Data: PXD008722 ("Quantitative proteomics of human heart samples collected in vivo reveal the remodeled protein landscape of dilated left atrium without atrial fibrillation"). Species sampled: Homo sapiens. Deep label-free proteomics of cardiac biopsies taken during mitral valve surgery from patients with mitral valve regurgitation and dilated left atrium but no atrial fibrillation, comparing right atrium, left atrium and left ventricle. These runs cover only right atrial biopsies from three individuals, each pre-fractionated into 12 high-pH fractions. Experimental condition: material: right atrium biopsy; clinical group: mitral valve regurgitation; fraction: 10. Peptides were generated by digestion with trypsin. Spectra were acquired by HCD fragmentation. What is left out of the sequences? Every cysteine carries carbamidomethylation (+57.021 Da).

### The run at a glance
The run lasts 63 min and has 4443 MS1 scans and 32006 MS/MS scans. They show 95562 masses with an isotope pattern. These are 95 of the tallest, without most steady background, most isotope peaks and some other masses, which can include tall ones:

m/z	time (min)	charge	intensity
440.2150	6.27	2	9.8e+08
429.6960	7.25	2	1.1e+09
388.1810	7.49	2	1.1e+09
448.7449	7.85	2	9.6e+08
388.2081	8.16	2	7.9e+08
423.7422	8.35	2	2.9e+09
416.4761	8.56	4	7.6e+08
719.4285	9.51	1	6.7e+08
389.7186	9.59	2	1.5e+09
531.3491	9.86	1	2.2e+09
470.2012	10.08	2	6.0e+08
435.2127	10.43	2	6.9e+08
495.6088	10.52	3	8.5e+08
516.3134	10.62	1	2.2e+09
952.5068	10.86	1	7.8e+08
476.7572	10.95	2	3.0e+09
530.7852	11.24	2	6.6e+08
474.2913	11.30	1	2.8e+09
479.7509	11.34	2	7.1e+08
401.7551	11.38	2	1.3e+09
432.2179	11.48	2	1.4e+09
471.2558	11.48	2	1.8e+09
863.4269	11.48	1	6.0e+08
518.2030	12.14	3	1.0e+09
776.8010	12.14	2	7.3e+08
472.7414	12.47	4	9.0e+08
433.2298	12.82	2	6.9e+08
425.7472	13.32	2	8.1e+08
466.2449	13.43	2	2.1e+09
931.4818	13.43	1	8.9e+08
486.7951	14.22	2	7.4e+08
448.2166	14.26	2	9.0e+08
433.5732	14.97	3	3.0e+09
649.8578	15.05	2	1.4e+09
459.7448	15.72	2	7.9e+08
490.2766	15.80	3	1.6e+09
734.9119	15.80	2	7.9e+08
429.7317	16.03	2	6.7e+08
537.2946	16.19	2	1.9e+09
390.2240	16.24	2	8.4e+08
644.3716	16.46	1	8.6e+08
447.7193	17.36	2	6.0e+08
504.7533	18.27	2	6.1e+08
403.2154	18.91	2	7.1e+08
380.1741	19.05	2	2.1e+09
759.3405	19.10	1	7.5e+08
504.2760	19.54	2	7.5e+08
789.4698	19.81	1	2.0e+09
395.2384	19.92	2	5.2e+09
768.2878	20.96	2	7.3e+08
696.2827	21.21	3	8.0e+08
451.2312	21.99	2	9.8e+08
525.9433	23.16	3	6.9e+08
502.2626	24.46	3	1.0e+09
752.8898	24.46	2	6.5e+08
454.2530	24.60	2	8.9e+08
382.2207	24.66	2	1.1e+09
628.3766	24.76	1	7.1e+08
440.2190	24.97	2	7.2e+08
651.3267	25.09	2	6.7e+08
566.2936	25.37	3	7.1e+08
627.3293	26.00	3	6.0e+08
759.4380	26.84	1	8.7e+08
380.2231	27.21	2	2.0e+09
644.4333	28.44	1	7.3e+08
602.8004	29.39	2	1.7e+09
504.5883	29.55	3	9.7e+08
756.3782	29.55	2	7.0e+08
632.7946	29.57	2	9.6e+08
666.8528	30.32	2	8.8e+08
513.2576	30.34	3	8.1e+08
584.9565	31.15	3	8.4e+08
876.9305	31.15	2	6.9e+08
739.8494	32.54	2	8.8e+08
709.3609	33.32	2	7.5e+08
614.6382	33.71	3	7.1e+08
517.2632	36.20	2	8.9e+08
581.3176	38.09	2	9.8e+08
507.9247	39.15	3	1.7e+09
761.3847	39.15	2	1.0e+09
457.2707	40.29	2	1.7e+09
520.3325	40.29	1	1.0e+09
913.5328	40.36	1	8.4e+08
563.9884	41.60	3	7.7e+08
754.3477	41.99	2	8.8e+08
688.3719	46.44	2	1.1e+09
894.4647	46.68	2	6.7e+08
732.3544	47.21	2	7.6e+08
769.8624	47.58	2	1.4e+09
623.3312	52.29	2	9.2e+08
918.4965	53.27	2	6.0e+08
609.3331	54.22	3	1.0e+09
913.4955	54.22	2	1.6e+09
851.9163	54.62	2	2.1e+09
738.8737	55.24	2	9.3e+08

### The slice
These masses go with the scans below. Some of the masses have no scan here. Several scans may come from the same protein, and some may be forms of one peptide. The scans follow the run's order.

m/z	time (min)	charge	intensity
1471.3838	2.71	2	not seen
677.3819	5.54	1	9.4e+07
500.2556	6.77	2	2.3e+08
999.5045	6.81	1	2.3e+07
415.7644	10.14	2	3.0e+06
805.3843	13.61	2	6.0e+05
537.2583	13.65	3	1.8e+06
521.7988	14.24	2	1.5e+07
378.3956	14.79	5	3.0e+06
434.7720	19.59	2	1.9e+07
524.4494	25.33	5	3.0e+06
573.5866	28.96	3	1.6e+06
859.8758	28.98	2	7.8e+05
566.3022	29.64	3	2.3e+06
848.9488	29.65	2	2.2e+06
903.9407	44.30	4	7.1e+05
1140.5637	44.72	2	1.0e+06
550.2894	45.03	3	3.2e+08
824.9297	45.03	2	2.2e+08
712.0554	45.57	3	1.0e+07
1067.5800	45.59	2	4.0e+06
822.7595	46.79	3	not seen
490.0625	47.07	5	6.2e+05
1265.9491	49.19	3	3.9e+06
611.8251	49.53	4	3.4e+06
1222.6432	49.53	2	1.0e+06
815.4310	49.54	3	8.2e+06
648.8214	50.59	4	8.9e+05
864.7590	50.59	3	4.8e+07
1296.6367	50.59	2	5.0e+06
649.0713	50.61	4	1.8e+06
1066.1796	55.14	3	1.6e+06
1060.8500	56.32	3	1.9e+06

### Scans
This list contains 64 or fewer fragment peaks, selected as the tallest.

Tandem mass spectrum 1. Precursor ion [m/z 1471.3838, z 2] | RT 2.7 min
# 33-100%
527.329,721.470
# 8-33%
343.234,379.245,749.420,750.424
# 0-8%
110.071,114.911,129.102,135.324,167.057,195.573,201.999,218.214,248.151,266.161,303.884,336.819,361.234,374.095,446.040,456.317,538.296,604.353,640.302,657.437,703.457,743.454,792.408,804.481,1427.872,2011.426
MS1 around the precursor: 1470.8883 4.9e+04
Marked peaks: -
Sequence: no peptide assigned

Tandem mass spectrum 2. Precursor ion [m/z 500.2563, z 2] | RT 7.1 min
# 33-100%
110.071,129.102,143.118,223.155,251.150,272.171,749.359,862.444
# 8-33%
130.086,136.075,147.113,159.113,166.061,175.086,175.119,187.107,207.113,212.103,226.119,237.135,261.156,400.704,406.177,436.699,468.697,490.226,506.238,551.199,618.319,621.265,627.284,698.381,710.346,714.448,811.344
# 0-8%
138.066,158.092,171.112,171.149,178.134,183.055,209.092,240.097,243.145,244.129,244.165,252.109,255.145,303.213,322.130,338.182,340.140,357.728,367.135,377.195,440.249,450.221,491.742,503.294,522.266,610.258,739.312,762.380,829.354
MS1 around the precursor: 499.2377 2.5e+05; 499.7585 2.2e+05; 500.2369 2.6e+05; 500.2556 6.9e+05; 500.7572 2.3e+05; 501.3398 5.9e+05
Marked peaks:
175.119	y1+
377.195	y3+
506.238	y4+
621.265	y5+
749.359	y6+
862.444	y7+
251.150	b2+
158.092	y1-NH3+
223.155	a2+
491.742	p-NH3++
110.071	Imm-H
Sequence: HLKDEMAR (99%)
From: Desmin (DES, P17661)

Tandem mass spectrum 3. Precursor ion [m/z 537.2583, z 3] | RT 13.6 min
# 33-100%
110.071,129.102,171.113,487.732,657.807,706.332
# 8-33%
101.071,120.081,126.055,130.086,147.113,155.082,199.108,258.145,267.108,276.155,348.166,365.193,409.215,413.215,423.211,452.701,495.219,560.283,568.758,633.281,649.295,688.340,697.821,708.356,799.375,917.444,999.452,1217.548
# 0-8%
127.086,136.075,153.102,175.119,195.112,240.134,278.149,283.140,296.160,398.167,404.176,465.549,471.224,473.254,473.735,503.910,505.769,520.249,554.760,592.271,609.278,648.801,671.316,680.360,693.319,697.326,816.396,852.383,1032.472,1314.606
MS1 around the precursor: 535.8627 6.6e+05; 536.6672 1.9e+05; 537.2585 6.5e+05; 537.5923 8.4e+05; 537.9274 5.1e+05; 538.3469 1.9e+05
Marked peaks:
147.113	y1+
276.155	y2+
413.215	y3+
560.283	y4+
688.340	y5+
816.396	y6+
917.444	y7+
1032.472	y8+
1217.548	y10+
609.278	y10++
1314.606	y11+
657.807	y11++
706.332	y12++
471.224	y12+++
199.108	b2+
296.160	b3+
693.319	b7+
129.102	y1-H2O+
130.086	y1-NH3+
258.145	y2-H2O+
671.316	y5-NH3+
799.375	y6-NH3+
648.801	y11-H2O++
649.295	y11-NH3++
697.326	y12-H2O++
697.821	y12-NH3++
278.149	b3-H2O+
171.113	a2+
127.086	int. PG-CO
155.082	int. PG
195.112	int. PP
267.108	int. HE
283.140	int. PGQ
398.167	int. PGQD
495.219	int. PPGQD
592.271	int. PPPGQD
101.071	Imm-Q
110.071	Imm-H
120.081	Imm-F
Sequence: TPPPGQDTQQFHEK (99%)
From: A-kinase anchor protein 13 (AKAP13, Q12802)

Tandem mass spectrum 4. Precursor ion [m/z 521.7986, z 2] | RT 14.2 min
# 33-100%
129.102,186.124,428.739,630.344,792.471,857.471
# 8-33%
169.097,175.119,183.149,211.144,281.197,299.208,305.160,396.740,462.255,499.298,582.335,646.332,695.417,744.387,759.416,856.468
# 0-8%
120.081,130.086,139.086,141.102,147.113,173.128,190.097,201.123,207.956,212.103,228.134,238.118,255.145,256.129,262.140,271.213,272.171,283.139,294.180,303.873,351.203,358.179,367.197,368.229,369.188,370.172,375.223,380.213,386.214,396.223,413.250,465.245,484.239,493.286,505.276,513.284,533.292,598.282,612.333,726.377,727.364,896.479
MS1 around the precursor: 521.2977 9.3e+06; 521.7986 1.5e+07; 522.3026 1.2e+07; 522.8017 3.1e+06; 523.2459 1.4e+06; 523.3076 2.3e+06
Marked peaks:
147.113	y1+
262.140	y2+
375.223	y3+
462.255	y4+
533.292	y5+
630.344	y6+
744.387	y7+
857.471	y8+
493.286	y9++
186.124	b2+
299.208	b3+
413.250	b4+
896.479	b9+
129.102	y1-H2O+
130.086	y1-NH3+
612.333	y6-H2O+
726.377	y7-H2O+
727.364	y7-NH3+
169.097	b2-NH3+
281.197	b3-H2O+
396.223	b4-NH3+
271.213	a3+
513.284	p-NH3++
238.118	int. PAS-H2O
256.129	int. PAS
283.139	int. NPA
370.172	int. NPAS
484.239	int. PASLD
Sequence: GKINPASLDK (99%)
From: Scavenger receptor cysteine-rich type 1 protein M130 (CD163, Q86VB7)

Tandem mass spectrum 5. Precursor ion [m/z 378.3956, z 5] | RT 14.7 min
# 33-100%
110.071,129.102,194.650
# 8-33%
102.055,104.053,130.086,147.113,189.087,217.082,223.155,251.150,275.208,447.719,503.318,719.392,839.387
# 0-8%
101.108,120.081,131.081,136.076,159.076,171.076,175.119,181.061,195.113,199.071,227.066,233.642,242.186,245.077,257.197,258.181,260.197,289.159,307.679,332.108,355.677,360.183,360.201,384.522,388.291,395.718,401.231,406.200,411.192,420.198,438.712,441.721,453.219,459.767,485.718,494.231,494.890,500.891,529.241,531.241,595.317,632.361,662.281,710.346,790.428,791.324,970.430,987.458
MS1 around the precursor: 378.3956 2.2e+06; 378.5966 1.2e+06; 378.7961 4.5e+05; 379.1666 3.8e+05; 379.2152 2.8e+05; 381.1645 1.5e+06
Marked peaks: -
Sequence: no confident match

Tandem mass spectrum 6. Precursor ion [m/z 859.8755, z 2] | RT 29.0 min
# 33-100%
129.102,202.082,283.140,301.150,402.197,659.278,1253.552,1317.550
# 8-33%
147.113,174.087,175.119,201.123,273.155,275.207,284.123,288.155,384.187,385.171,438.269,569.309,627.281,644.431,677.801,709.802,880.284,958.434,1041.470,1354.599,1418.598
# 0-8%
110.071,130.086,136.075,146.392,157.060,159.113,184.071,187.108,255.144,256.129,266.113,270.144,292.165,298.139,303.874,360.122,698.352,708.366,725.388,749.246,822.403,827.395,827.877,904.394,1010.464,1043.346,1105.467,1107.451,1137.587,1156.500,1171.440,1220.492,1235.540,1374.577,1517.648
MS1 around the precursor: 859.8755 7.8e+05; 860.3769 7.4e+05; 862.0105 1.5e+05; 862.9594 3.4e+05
Marked peaks:
147.113	y1+
275.207	y2+
438.269	y3+
569.309	y4+
698.352	y5+
827.395	y6+
958.434	y7+
1105.467	y8+
1220.492	y9+
1317.550	y10+
659.278	y10++
1418.598	y11+
709.802	y11++
202.082	b2+
301.150	b3+
402.197	b4+
129.102	y1-H2O+
130.086	y1-NH3+
1041.470	y8-CH4SO+
1156.500	y9-CH4SO+
1253.552	y10-CH4SO+
627.281	y10-CH4SO++
1354.599	y11-CH4SO+
677.801	y11-CH4SO++
184.071	b2-H2O+
283.140	b3-H2O+
284.123	b3-NH3+
384.187	b4-H2O+
385.171	b4-NH3+
174.087	a2+
273.155	a3+
827.877	p-CH4SO++
159.113	int. SV-CO
187.108	int. SV
201.123	int. VT
270.144	int. SVT-H2O
288.155	int. SVT
292.165	int. YK
360.122	int. PDM[+15.9949]
749.246	int. PDM[+15.9949]MEE
136.075	Imm-Y
Sequence: NSVTPDM[+15.9949]MEEMYKK (95%)
From: Large ribosomal subunit protein uL18 (RPL5, P46777)

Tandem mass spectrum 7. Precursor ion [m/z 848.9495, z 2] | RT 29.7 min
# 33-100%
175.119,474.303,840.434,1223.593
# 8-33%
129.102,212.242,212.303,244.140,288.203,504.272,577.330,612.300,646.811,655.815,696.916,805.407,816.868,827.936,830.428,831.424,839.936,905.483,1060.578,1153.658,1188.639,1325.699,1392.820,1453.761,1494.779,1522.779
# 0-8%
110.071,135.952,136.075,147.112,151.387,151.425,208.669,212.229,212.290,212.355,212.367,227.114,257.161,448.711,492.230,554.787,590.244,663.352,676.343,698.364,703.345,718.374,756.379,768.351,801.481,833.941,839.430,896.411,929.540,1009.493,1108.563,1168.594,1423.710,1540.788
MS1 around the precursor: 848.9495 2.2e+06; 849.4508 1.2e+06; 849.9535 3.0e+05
Marked peaks:
175.119	y1+
474.303	y4+
801.481	y7+
929.540	y8+
1060.578	y9+
1188.639	y10+
1325.699	y11+
663.352	y11++
1453.761	y12+
244.140	b2+
768.351	b6+
896.411	b7+
448.711	b7++
1009.493	b8+
1108.563	b9+
554.787	b9++
1223.593	b10+
612.300	b10++
655.815	b11++
1423.710	b12+
1522.779	b13+
257.161	y2-NH3+
718.374	y12-H2O++
227.114	b2-NH3+
492.230	b4-NH3+
646.811	b11-H2O++
1494.779	a13+
839.936	p-H2O++
840.434	p-NH3++
110.071	Imm-H
Sequence: SRQHQMQLVDSIVR (99%)
From: Nucleoprotein TPR (TPR, P12270)

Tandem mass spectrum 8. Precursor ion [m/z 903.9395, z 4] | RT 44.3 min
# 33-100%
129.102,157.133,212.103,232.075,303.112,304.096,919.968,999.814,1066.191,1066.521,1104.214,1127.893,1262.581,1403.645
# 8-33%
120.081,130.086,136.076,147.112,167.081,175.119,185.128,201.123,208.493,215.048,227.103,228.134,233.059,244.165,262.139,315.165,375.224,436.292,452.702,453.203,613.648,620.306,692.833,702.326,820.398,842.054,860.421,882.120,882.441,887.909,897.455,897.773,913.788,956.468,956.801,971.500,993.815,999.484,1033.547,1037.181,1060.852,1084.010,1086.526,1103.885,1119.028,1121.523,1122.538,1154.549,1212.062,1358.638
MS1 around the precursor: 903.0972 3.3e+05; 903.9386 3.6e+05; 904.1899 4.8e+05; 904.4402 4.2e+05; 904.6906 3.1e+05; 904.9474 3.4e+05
Marked peaks: -
Sequence: unidentified

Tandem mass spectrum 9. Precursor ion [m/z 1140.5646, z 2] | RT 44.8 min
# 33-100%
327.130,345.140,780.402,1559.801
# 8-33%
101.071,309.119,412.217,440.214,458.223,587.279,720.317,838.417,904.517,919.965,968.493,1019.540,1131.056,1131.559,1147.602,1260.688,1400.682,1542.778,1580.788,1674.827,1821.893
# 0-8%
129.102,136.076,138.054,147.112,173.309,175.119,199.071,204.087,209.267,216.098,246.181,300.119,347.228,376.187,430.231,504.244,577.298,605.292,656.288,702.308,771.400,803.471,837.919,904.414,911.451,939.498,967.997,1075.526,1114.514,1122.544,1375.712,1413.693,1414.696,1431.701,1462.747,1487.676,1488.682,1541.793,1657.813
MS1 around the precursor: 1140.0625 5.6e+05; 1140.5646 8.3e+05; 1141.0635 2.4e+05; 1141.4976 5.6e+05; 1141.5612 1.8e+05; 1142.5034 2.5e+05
Marked peaks:
147.112	y1+
246.181	y2+
347.228	y3+
803.471	y7+
904.517	y8+
1019.540	y9+
1147.602	y10+
1260.688	y11+
1375.712	y12+
1462.747	y13+
1559.801	y14+
780.402	y14++
1674.827	y15+
837.919	y15++
1821.893	y16+
911.451	y16++
967.997	y17++
345.140	b3+
458.223	b4+
605.292	b5+
720.317	b6+
129.102	y1-H2O+
1541.793	y14-H2O+
1542.778	y14-NH3+
771.400	y14-H2O++
1657.813	y15-NH3+
199.071	b2-H2O+
327.130	b3-H2O+
440.214	b4-H2O+
587.279	b5-H2O+
702.308	b6-H2O+
430.231	a4+
577.298	a5+
1131.056	p-H2O++
216.098	int. SQ
300.119	int. DPS
376.187	int. LFD
504.244	int. QLFD
656.288	int. PSDLQD
101.071	Imm-Q
838.417	y15++ isotope
968.493	y17++ isotope
1131.559	p-H2O++ isotope
Sequence: ESQLFDPSDLQDTSNRVTVK at M+1 (99%)
From: LIM and calponin homology domains-containing protein 1 (LIMCH1, Q9UPQ0)

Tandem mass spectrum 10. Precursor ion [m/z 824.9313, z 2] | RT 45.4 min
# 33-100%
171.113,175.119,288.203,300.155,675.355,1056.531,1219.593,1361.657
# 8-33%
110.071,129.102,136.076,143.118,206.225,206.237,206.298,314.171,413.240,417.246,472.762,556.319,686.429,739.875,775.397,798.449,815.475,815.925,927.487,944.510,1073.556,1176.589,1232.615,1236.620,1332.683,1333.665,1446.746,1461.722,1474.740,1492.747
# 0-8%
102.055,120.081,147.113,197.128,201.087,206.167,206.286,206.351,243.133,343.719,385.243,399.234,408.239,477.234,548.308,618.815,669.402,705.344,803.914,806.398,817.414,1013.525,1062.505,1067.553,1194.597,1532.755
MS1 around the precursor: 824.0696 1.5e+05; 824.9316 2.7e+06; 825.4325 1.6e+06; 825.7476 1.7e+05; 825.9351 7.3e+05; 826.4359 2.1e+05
Marked peaks:
175.119	y1+
288.203	y2+
417.246	y3+
686.429	y5+
815.475	y6+
408.239	y6++
944.510	y7+
472.762	y7++
1073.556	y8+
1236.620	y9+
618.815	y9++
675.355	y10++
739.875	y11++
775.397	y12++
171.113	b2+
300.155	b3+
413.240	b4+
705.344	b6+
1232.615	b10+
1361.657	b11+
1474.740	b12+
399.234	y3-H2O+
556.319	y4-NH3+
669.402	y5-NH3+
798.449	y6-NH3+
927.487	y7-NH3+
1056.531	y8-NH3+
1219.593	y9-NH3+
1332.683	y10-NH3+
1461.722	y11-NH3+
1532.755	y12-NH3+
143.118	a2+
385.243	a4+
1333.665	a11+
1446.746	a12+
815.925	p-H2O++
201.087	int. AE
243.133	int. EL
314.171	int. AEL
477.234	int. AELY
102.055	Imm-E
136.076	Imm-Y
Sequence: VAELYEEELRELR (99%)
From: Desmin (DES, P17661)

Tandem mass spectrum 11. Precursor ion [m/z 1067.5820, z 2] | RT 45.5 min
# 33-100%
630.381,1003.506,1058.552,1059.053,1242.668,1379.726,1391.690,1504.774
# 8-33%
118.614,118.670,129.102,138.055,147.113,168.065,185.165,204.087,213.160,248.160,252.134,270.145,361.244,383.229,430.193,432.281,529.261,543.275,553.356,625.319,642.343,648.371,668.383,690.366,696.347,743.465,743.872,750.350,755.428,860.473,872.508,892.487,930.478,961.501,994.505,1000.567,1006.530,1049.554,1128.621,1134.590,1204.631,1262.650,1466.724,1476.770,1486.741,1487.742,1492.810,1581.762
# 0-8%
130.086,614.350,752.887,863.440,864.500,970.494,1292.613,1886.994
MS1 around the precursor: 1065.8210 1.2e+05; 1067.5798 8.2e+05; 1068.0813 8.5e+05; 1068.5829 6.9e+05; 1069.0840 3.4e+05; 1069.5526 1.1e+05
Marked peaks:
147.113	y1+
248.160	y2+
361.244	y3+
432.281	y4+
630.381	y6+
743.465	y7+
872.508	y8+
1000.567	y9+
1128.621	y10+
1242.668	y11+
1379.726	y12+
690.366	y12++
1492.810	y13+
860.473	y15++
961.501	y17++
213.160	b2+
529.261	b5+
642.343	b6+
755.428	b7+
892.487	b8+
1006.530	b9+
1134.590	b10+
1262.650	b11+
1391.690	b12+
696.347	b12++
1504.774	b13+
752.887	b13++
1886.994	b17+
129.102	y1-H2O+
130.086	y1-NH3+
625.319	b6-NH3+
1487.742	b13-NH3+
185.165	a2+
614.350	a6+
1476.770	a13+
252.134	int. PTA-H2O
270.145	int. PTA
383.229	int. LPTA
430.193	int. SN[+0.9840]NI
Sequence: LVSN[+0.9840]NILHNQQELPTALTK (95%)
From: Reticulon-4 (RTN4, Q9NQC3)

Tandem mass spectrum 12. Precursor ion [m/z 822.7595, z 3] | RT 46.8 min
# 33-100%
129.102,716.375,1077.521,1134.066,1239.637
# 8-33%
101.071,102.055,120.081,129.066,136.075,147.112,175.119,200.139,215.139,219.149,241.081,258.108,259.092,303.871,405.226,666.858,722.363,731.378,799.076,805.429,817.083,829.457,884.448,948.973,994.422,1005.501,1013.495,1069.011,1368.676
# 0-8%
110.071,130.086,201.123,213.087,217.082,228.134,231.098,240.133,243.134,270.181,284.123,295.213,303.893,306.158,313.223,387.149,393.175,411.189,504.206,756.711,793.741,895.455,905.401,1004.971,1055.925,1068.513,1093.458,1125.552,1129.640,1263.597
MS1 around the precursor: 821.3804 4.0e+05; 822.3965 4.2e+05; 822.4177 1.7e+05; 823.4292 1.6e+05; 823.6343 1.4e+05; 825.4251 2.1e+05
Marked peaks:
175.119	y1+
805.429	y7+
1005.501	y9+
884.448	y15++
948.973	y16++
1013.495	y17++
1077.521	y18++
1134.066	y19++
799.076	y20+++
200.139	b2+
313.223	b3+
666.858	b11++
731.378	b12++
1004.971	y17-NH3++
1068.513	y18-H2O++
1069.011	y18-NH3++
1125.552	y19-NH3++
295.213	b3-H2O+
817.083	p-NH3+++
387.149	int. QEE
101.071	Imm-Q
102.055	Imm-E
120.081	Imm-F
Sequence: AKLQEEIQLKEEAENNLAAFR + a sodium ion in place of a proton (+21.982 Da) (site open) (40%)
From: Desmin (DES, P17661), if the peptide is right

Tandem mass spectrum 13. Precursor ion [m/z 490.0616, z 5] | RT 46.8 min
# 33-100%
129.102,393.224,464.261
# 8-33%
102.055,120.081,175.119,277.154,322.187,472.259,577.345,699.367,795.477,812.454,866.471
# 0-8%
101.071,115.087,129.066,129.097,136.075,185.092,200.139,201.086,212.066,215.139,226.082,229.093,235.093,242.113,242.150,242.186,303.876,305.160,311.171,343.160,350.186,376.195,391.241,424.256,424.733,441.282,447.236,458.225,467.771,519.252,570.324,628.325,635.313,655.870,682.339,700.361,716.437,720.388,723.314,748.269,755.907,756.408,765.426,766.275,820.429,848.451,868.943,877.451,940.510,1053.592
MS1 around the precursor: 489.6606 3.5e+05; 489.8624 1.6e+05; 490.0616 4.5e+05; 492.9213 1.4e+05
Marked peaks:
175.119	y1+
322.187	y2+
393.224	y3+
464.261	y4+
577.345	y5+
200.139	b2+
441.282	b4+
570.324	b5+
699.367	b6+
350.186	b6++
812.454	b7+
940.510	b8+
1053.592	b9+
655.870	b11++
720.388	b12++
755.907	b13++
820.429	b14++
877.451	b15++
305.160	y2-NH3+
376.195	y3-NH3+
447.236	y4-NH3+
424.256	b4-NH3+
277.154	b5-NH3++
682.339	b6-NH3+
868.943	b15-NH3++
201.086	int. EA
229.093	int. NN
242.150	int. LQ
242.186	int. KL
458.225	int. KEEA
101.071	Imm-Q
102.055	Imm-E
120.081	Imm-F
756.408	b13++ isotope
Sequence: AKLQEEIQLKEEAENNLAAFR at M+2 (95%)
From: Desmin (DES, P17661)

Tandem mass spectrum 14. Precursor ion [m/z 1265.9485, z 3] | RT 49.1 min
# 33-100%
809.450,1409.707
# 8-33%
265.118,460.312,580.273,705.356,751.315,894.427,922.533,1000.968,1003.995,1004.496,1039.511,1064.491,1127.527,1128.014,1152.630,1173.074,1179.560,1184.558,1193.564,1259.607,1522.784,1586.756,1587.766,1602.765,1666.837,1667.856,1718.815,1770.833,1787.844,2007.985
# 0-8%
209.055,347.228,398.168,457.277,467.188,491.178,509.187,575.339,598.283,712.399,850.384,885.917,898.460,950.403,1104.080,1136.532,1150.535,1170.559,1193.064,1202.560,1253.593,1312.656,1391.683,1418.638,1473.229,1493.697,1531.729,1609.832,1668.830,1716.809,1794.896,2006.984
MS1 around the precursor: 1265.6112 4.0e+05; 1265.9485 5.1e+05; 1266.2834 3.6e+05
Marked peaks:
347.228	y3+
460.312	y4+
575.339	y5+
712.399	y6+
809.450	y7+
922.533	y8+
1152.630	y10+
1312.656	y11+
1409.707	y12+
705.356	y12++
1522.784	y13+
1609.832	y14+
1666.837	y15+
1794.896	y17+
2006.984	y19+
1003.995	y19++
1039.511	y20++
509.187	b4+
751.315	b6+
850.384	b7+
1202.560	b10+
1418.638	b12+
1531.729	b13+
1602.765	b14+
1716.809	b15+
1787.844	b16+
894.427	b16++
1064.491	b20++
1136.532	b22++
1193.064	b23++
1391.683	y12-H2O+
491.178	b4-H2O+
1184.558	b10-H2O+
1770.833	b16-NH3+
885.917	b16-NH3++
1127.527	b22-H2O++
1128.014	b22-NH3++
265.118	a2+
1259.607	p-NH3+++
398.168	int. NAPD
1004.496	y19++ isotope
1193.564	b23++ isotope
2007.985	y19+ isotope
Sequence: EYTDLEVSHKSEIANAPDGAGSLPCTELPHDLSLK at M+2 (99%)
From: Reticulon-4 (RTN4, Q9NQC3)

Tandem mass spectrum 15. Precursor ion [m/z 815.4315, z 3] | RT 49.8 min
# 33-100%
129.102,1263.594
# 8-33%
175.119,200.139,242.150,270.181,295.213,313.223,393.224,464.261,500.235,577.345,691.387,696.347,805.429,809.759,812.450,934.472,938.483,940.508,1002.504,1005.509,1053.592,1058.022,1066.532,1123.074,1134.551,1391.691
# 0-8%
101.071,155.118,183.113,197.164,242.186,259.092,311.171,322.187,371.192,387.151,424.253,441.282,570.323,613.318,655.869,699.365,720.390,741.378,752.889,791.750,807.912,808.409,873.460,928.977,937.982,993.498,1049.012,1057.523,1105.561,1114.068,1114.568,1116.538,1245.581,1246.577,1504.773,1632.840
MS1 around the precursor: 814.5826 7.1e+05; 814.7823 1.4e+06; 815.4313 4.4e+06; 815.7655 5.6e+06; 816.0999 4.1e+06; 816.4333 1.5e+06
Marked peaks:
175.119	y1+
322.187	y2+
393.224	y3+
464.261	y4+
577.345	y5+
691.387	y6+
805.429	y7+
934.472	y8+
1005.509	y9+
1134.551	y10+
1263.594	y11+
1391.691	y12+
696.347	y12++
1504.773	y13+
752.889	y13++
1632.840	y14+
873.460	y15++
937.982	y16++
1002.504	y17++
1066.532	y18++
1123.074	y19++
791.750	y20+++
200.139	b2+
313.223	b3+
441.282	b4+
570.323	b5+
699.365	b6+
812.450	b7+
940.508	b8+
1053.592	b9+
655.869	b11++
720.390	b12++
1116.538	y10-H2O+
1245.581	y11-H2O+
1246.577	y11-NH3+
807.912	y14-H2O++
808.409	y14-NH3++
928.977	y16-H2O++
993.498	y17-H2O++
1057.523	y18-H2O++
1058.022	y18-NH3++
1114.068	y19-H2O++
1114.568	y19-NH3++
183.113	b2-NH3+
295.213	b3-H2O+
424.253	b4-NH3+
809.759	p-NH3+++
242.150	int. LQ
242.186	int. KL
259.092	int. EE
371.192	int. LQE
387.151	int. QEE
500.235	int. LQEE
101.071	Imm-Q
938.483	y16++ isotope
Sequence: AKLQEEIQLKEEAENNLAAFR (99%)
From: Desmin (DES, P17661)

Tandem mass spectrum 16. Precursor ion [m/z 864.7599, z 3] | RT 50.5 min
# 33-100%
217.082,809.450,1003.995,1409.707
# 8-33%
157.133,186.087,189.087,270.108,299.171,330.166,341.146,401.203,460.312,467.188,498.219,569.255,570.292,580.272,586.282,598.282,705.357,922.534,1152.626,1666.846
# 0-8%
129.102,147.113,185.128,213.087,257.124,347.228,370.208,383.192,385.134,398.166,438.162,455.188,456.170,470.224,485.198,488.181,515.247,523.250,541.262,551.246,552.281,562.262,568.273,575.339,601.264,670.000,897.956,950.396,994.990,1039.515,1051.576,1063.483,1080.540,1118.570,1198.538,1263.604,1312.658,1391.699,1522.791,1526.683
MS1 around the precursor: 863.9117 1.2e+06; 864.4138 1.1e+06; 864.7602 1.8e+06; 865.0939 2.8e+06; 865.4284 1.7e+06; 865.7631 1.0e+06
Marked peaks:
147.113	y1+
347.228	y3+
460.312	y4+
575.339	y5+
809.450	y7+
922.534	y8+
1051.576	y9+
1152.626	y10+
1312.658	y11+
1409.707	y12+
705.357	y12++
1522.791	y13+
1666.846	y15+
897.956	y17++
1003.995	y19++
1039.515	y20++
217.082	b2+
330.166	b3+
401.203	b4+
515.247	b5+
586.282	b6+
129.102	y1-H2O+
1391.699	y12-H2O+
994.990	y19-H2O++
383.192	b4-H2O+
498.219	b5-NH3+
568.273	b6-H2O+
569.255	b6-NH3+
189.087	a2+
157.133	int. IA-CO
185.128	int. IA
186.087	int. AN
213.087	int. PD
257.124	int. ANA
270.108	int. PDG
299.171	int. IAN
341.146	int. APDG
370.208	int. IANA
398.166	int. NAPD
485.198	int. PDGAGS
488.181	int. PCTE
601.264	int. PCTEL
Sequence: SEIANAPDGAGSLPCTELPHDLSLK (99%)
From: Reticulon-4 (RTN4, Q9NQC3)

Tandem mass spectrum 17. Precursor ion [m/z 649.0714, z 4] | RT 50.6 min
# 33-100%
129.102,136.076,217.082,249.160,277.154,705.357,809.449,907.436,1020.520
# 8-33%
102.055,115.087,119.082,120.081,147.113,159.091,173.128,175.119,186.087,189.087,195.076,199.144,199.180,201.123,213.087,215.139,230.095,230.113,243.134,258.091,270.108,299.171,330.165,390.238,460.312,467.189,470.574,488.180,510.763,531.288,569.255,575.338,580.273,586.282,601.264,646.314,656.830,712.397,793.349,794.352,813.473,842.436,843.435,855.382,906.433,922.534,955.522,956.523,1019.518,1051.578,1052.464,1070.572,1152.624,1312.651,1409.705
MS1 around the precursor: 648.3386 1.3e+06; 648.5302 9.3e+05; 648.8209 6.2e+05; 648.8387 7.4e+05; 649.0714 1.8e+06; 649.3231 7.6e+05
Marked peaks:
147.113	y1+
460.312	y4+
575.338	y5+
712.397	y6+
809.449	y7+
922.534	y8+
1051.578	y9+
1152.624	y10+
1312.651	y11+
656.830	y11++
1409.705	y12+
705.357	y12++
470.574	y12+++
217.082	b2+
330.165	b3+
586.282	b6+
855.382	b9+
129.102	y1-H2O+
569.255	b6-NH3+
1052.464	b12-H2O+
189.087	a2+
186.087	int. GAG
270.108	int. PDG
299.171	int. IAN
488.180	int. PCTE
601.264	int. PCTEL
102.055	Imm-E
Sequence: SEIANAPDGAGSLPCTELPHDLSLK at M+1 (99%)
From: Reticulon-4 (RTN4, Q9NQC3)

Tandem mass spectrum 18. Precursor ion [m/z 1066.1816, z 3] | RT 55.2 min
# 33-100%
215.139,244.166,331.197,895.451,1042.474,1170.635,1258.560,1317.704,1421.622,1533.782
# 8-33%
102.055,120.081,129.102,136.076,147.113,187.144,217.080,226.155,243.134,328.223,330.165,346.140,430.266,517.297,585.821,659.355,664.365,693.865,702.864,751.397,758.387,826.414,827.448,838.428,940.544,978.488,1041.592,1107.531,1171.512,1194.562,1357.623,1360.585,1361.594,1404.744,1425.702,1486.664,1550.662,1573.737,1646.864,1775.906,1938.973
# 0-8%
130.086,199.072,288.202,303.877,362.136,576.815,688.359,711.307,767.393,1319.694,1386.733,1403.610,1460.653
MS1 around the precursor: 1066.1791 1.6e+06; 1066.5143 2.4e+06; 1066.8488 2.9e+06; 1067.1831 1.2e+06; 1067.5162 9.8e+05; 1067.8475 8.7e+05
Marked peaks:
147.113	y1+
244.166	y2+
331.197	y3+
430.266	y4+
517.297	y5+
664.365	y6+
751.397	y7+
838.428	y8+
895.451	y9+
1258.560	y12+
1421.622	y13+
1550.662	y14+
215.139	b2+
328.223	b3+
940.544	b8+
1041.592	b9+
1170.635	b10+
585.821	b10++
1317.704	b11+
659.355	b11++
1404.744	b12+
702.864	b12++
1533.782	b13+
767.393	b13++
1646.864	b14+
1775.906	b15+
1938.973	b16+
129.102	y1-H2O+
130.086	y1-NH3+
226.155	y2-H2O+
978.488	y10-CH4SO+
1107.531	y11-CH4SO+
1194.562	y12-CH4SO+
1357.623	y13-CH4SO+
1403.610	y13-H2O+
1486.664	y14-CH4SO+
576.815	b10-H2O++
1386.733	b12-H2O+
693.865	b12-H2O++
758.387	b13-H2O++
187.144	a2+
199.072	int. SE-H2O
217.080	int. SE
243.134	int. EL
330.165	int. DLT
102.055	Imm-E
120.081	Imm-F
136.076	Imm-Y
Sequence: TLLIDRDLTEFSELEYSEM[+15.9949]GSSFSVSPK (99%)
From: Reticulon-4 (RTN4, Q9NQC3)

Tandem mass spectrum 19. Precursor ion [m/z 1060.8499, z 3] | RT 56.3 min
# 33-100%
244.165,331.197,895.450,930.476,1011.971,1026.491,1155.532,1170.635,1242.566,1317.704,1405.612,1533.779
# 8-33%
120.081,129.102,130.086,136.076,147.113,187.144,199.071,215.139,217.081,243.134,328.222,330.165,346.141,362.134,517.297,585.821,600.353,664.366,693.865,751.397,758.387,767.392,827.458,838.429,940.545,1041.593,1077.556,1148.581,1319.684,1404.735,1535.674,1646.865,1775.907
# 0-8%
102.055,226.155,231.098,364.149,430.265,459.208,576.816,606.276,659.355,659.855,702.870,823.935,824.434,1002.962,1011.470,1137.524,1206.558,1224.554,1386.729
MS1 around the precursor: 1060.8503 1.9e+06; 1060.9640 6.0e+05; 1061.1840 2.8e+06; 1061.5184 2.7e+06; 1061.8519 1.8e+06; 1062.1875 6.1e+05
Against scan 18, the neutral mass is about 16.00 Da lighter. Recurring here: scan 18's y2+, y3+, y4+, y5+, y6+, y7+, y8+ and y9+. Shifted by that mass: scan 18's y12+ to 1242.566.
Marked peaks:
147.113	y1+
244.165	y2+
331.197	y3+
430.265	y4+
517.297	y5+
664.366	y6+
751.397	y7+
838.429	y8+
895.450	y9+
1026.491	y10+
1155.532	y11+
1242.566	y12+
215.139	b2+
328.222	b3+
827.458	b7+
940.545	b8+
1041.593	b9+
1170.635	b10+
585.821	b10++
1317.704	b11+
659.355	b11++
1404.735	b12+
702.870	b12++
1533.779	b13+
767.392	b13++
1646.865	b14+
823.935	b14++
1775.907	b15+
129.102	y1-H2O+
130.086	y1-NH3+
226.155	y2-H2O+
1137.524	y11-H2O+
1224.554	y12-H2O+
576.816	b10-H2O++
1386.729	b12-H2O+
693.865	b12-H2O++
758.387	b13-H2O++
1206.558	b21-H2O++
187.144	a2+
199.071	int. SE-H2O
217.081	int. SE
231.098	int. TE
243.134	int. EL
330.165	int. DLT
346.141	int. EFS-H2O
364.149	int. EFS
459.208	int. DLTE
102.055	Imm-E
120.081	Imm-F
136.076	Imm-Y
659.855	b11++ isotope
824.434	b14++ isotope
Sequence: TLLIDRDLTEFSELEYSEMGSSFSVSPK (99%)
From: Reticulon-4 (RTN4, Q9NQC3)

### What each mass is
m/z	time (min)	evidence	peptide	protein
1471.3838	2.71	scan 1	unknown	-
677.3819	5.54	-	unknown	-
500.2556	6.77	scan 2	HLKDEMAR	DES
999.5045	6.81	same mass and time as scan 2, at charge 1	HLKDEMAR	DES
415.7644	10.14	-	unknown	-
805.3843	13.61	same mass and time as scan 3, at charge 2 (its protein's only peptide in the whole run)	TPPPGQDTQQFHEK	AKAP13 (rests on one peptide)
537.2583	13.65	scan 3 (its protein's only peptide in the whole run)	TPPPGQDTQQFHEK	AKAP13 (rests on one peptide)
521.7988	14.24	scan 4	GKINPASLDK	CD163
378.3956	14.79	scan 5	unknown	-
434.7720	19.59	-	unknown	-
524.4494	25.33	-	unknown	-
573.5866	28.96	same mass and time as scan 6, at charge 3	NSVTPDM[+15.9949]MEEMYKK	RPL5
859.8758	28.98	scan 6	NSVTPDM[+15.9949]MEEMYKK	RPL5
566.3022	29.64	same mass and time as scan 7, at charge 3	SRQHQMQLVDSIVR	TPR
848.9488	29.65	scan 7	SRQHQMQLVDSIVR	TPR
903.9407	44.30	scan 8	unknown	-
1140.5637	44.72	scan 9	ESQLFDPSDLQDTSNRVTVK at M+1	LIMCH1
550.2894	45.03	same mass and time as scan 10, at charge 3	VAELYEEELRELR	DES
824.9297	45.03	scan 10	VAELYEEELRELR	DES
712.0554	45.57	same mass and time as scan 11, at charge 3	LVSN[+0.9840]NILHNQQELPTALTK	RTN4
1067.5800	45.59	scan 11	LVSN[+0.9840]NILHNQQELPTALTK	RTN4
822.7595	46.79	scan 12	AKLQEEIQLKEEAENNLAAFR plus a sodium ion in place of a proton (+21.982 Da), site not determined (only a guess)	DES, if the peptide is right
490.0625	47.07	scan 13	AKLQEEIQLKEEAENNLAAFR at M+2	DES
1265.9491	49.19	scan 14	EYTDLEVSHKSEIANAPDGAGSLPCTELPHDLSLK at M+2	RTN4
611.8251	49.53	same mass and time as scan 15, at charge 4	AKLQEEIQLKEEAENNLAAFR	DES
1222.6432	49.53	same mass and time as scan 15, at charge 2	AKLQEEIQLKEEAENNLAAFR	DES
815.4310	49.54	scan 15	AKLQEEIQLKEEAENNLAAFR	DES
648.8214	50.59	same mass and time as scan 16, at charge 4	SEIANAPDGAGSLPCTELPHDLSLK	RTN4
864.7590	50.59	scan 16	SEIANAPDGAGSLPCTELPHDLSLK	RTN4
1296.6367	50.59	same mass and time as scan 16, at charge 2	SEIANAPDGAGSLPCTELPHDLSLK	RTN4
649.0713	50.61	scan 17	SEIANAPDGAGSLPCTELPHDLSLK at M+1	RTN4
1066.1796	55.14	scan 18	TLLIDRDLTEFSELEYSEM[+15.9949]GSSFSVSPK	RTN4
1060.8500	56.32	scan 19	TLLIDRDLTEFSELEYSEMGSSFSVSPK	RTN4

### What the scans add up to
- Scans 2, 10, 13 and 15: 3 peptides of Desmin (DES, P17661). These scans cover residues 151-163, 192-212 and 376-383 of its 470 residues. Scan 12 may belong here too.
- Scans 11, 14, 16, 17, 18 and 19: 4 peptides of Reticulon-4 (RTN4, Q9NQC3). These scans cover residues 282-309, 334-352 and 888-922 of its 1192 residues.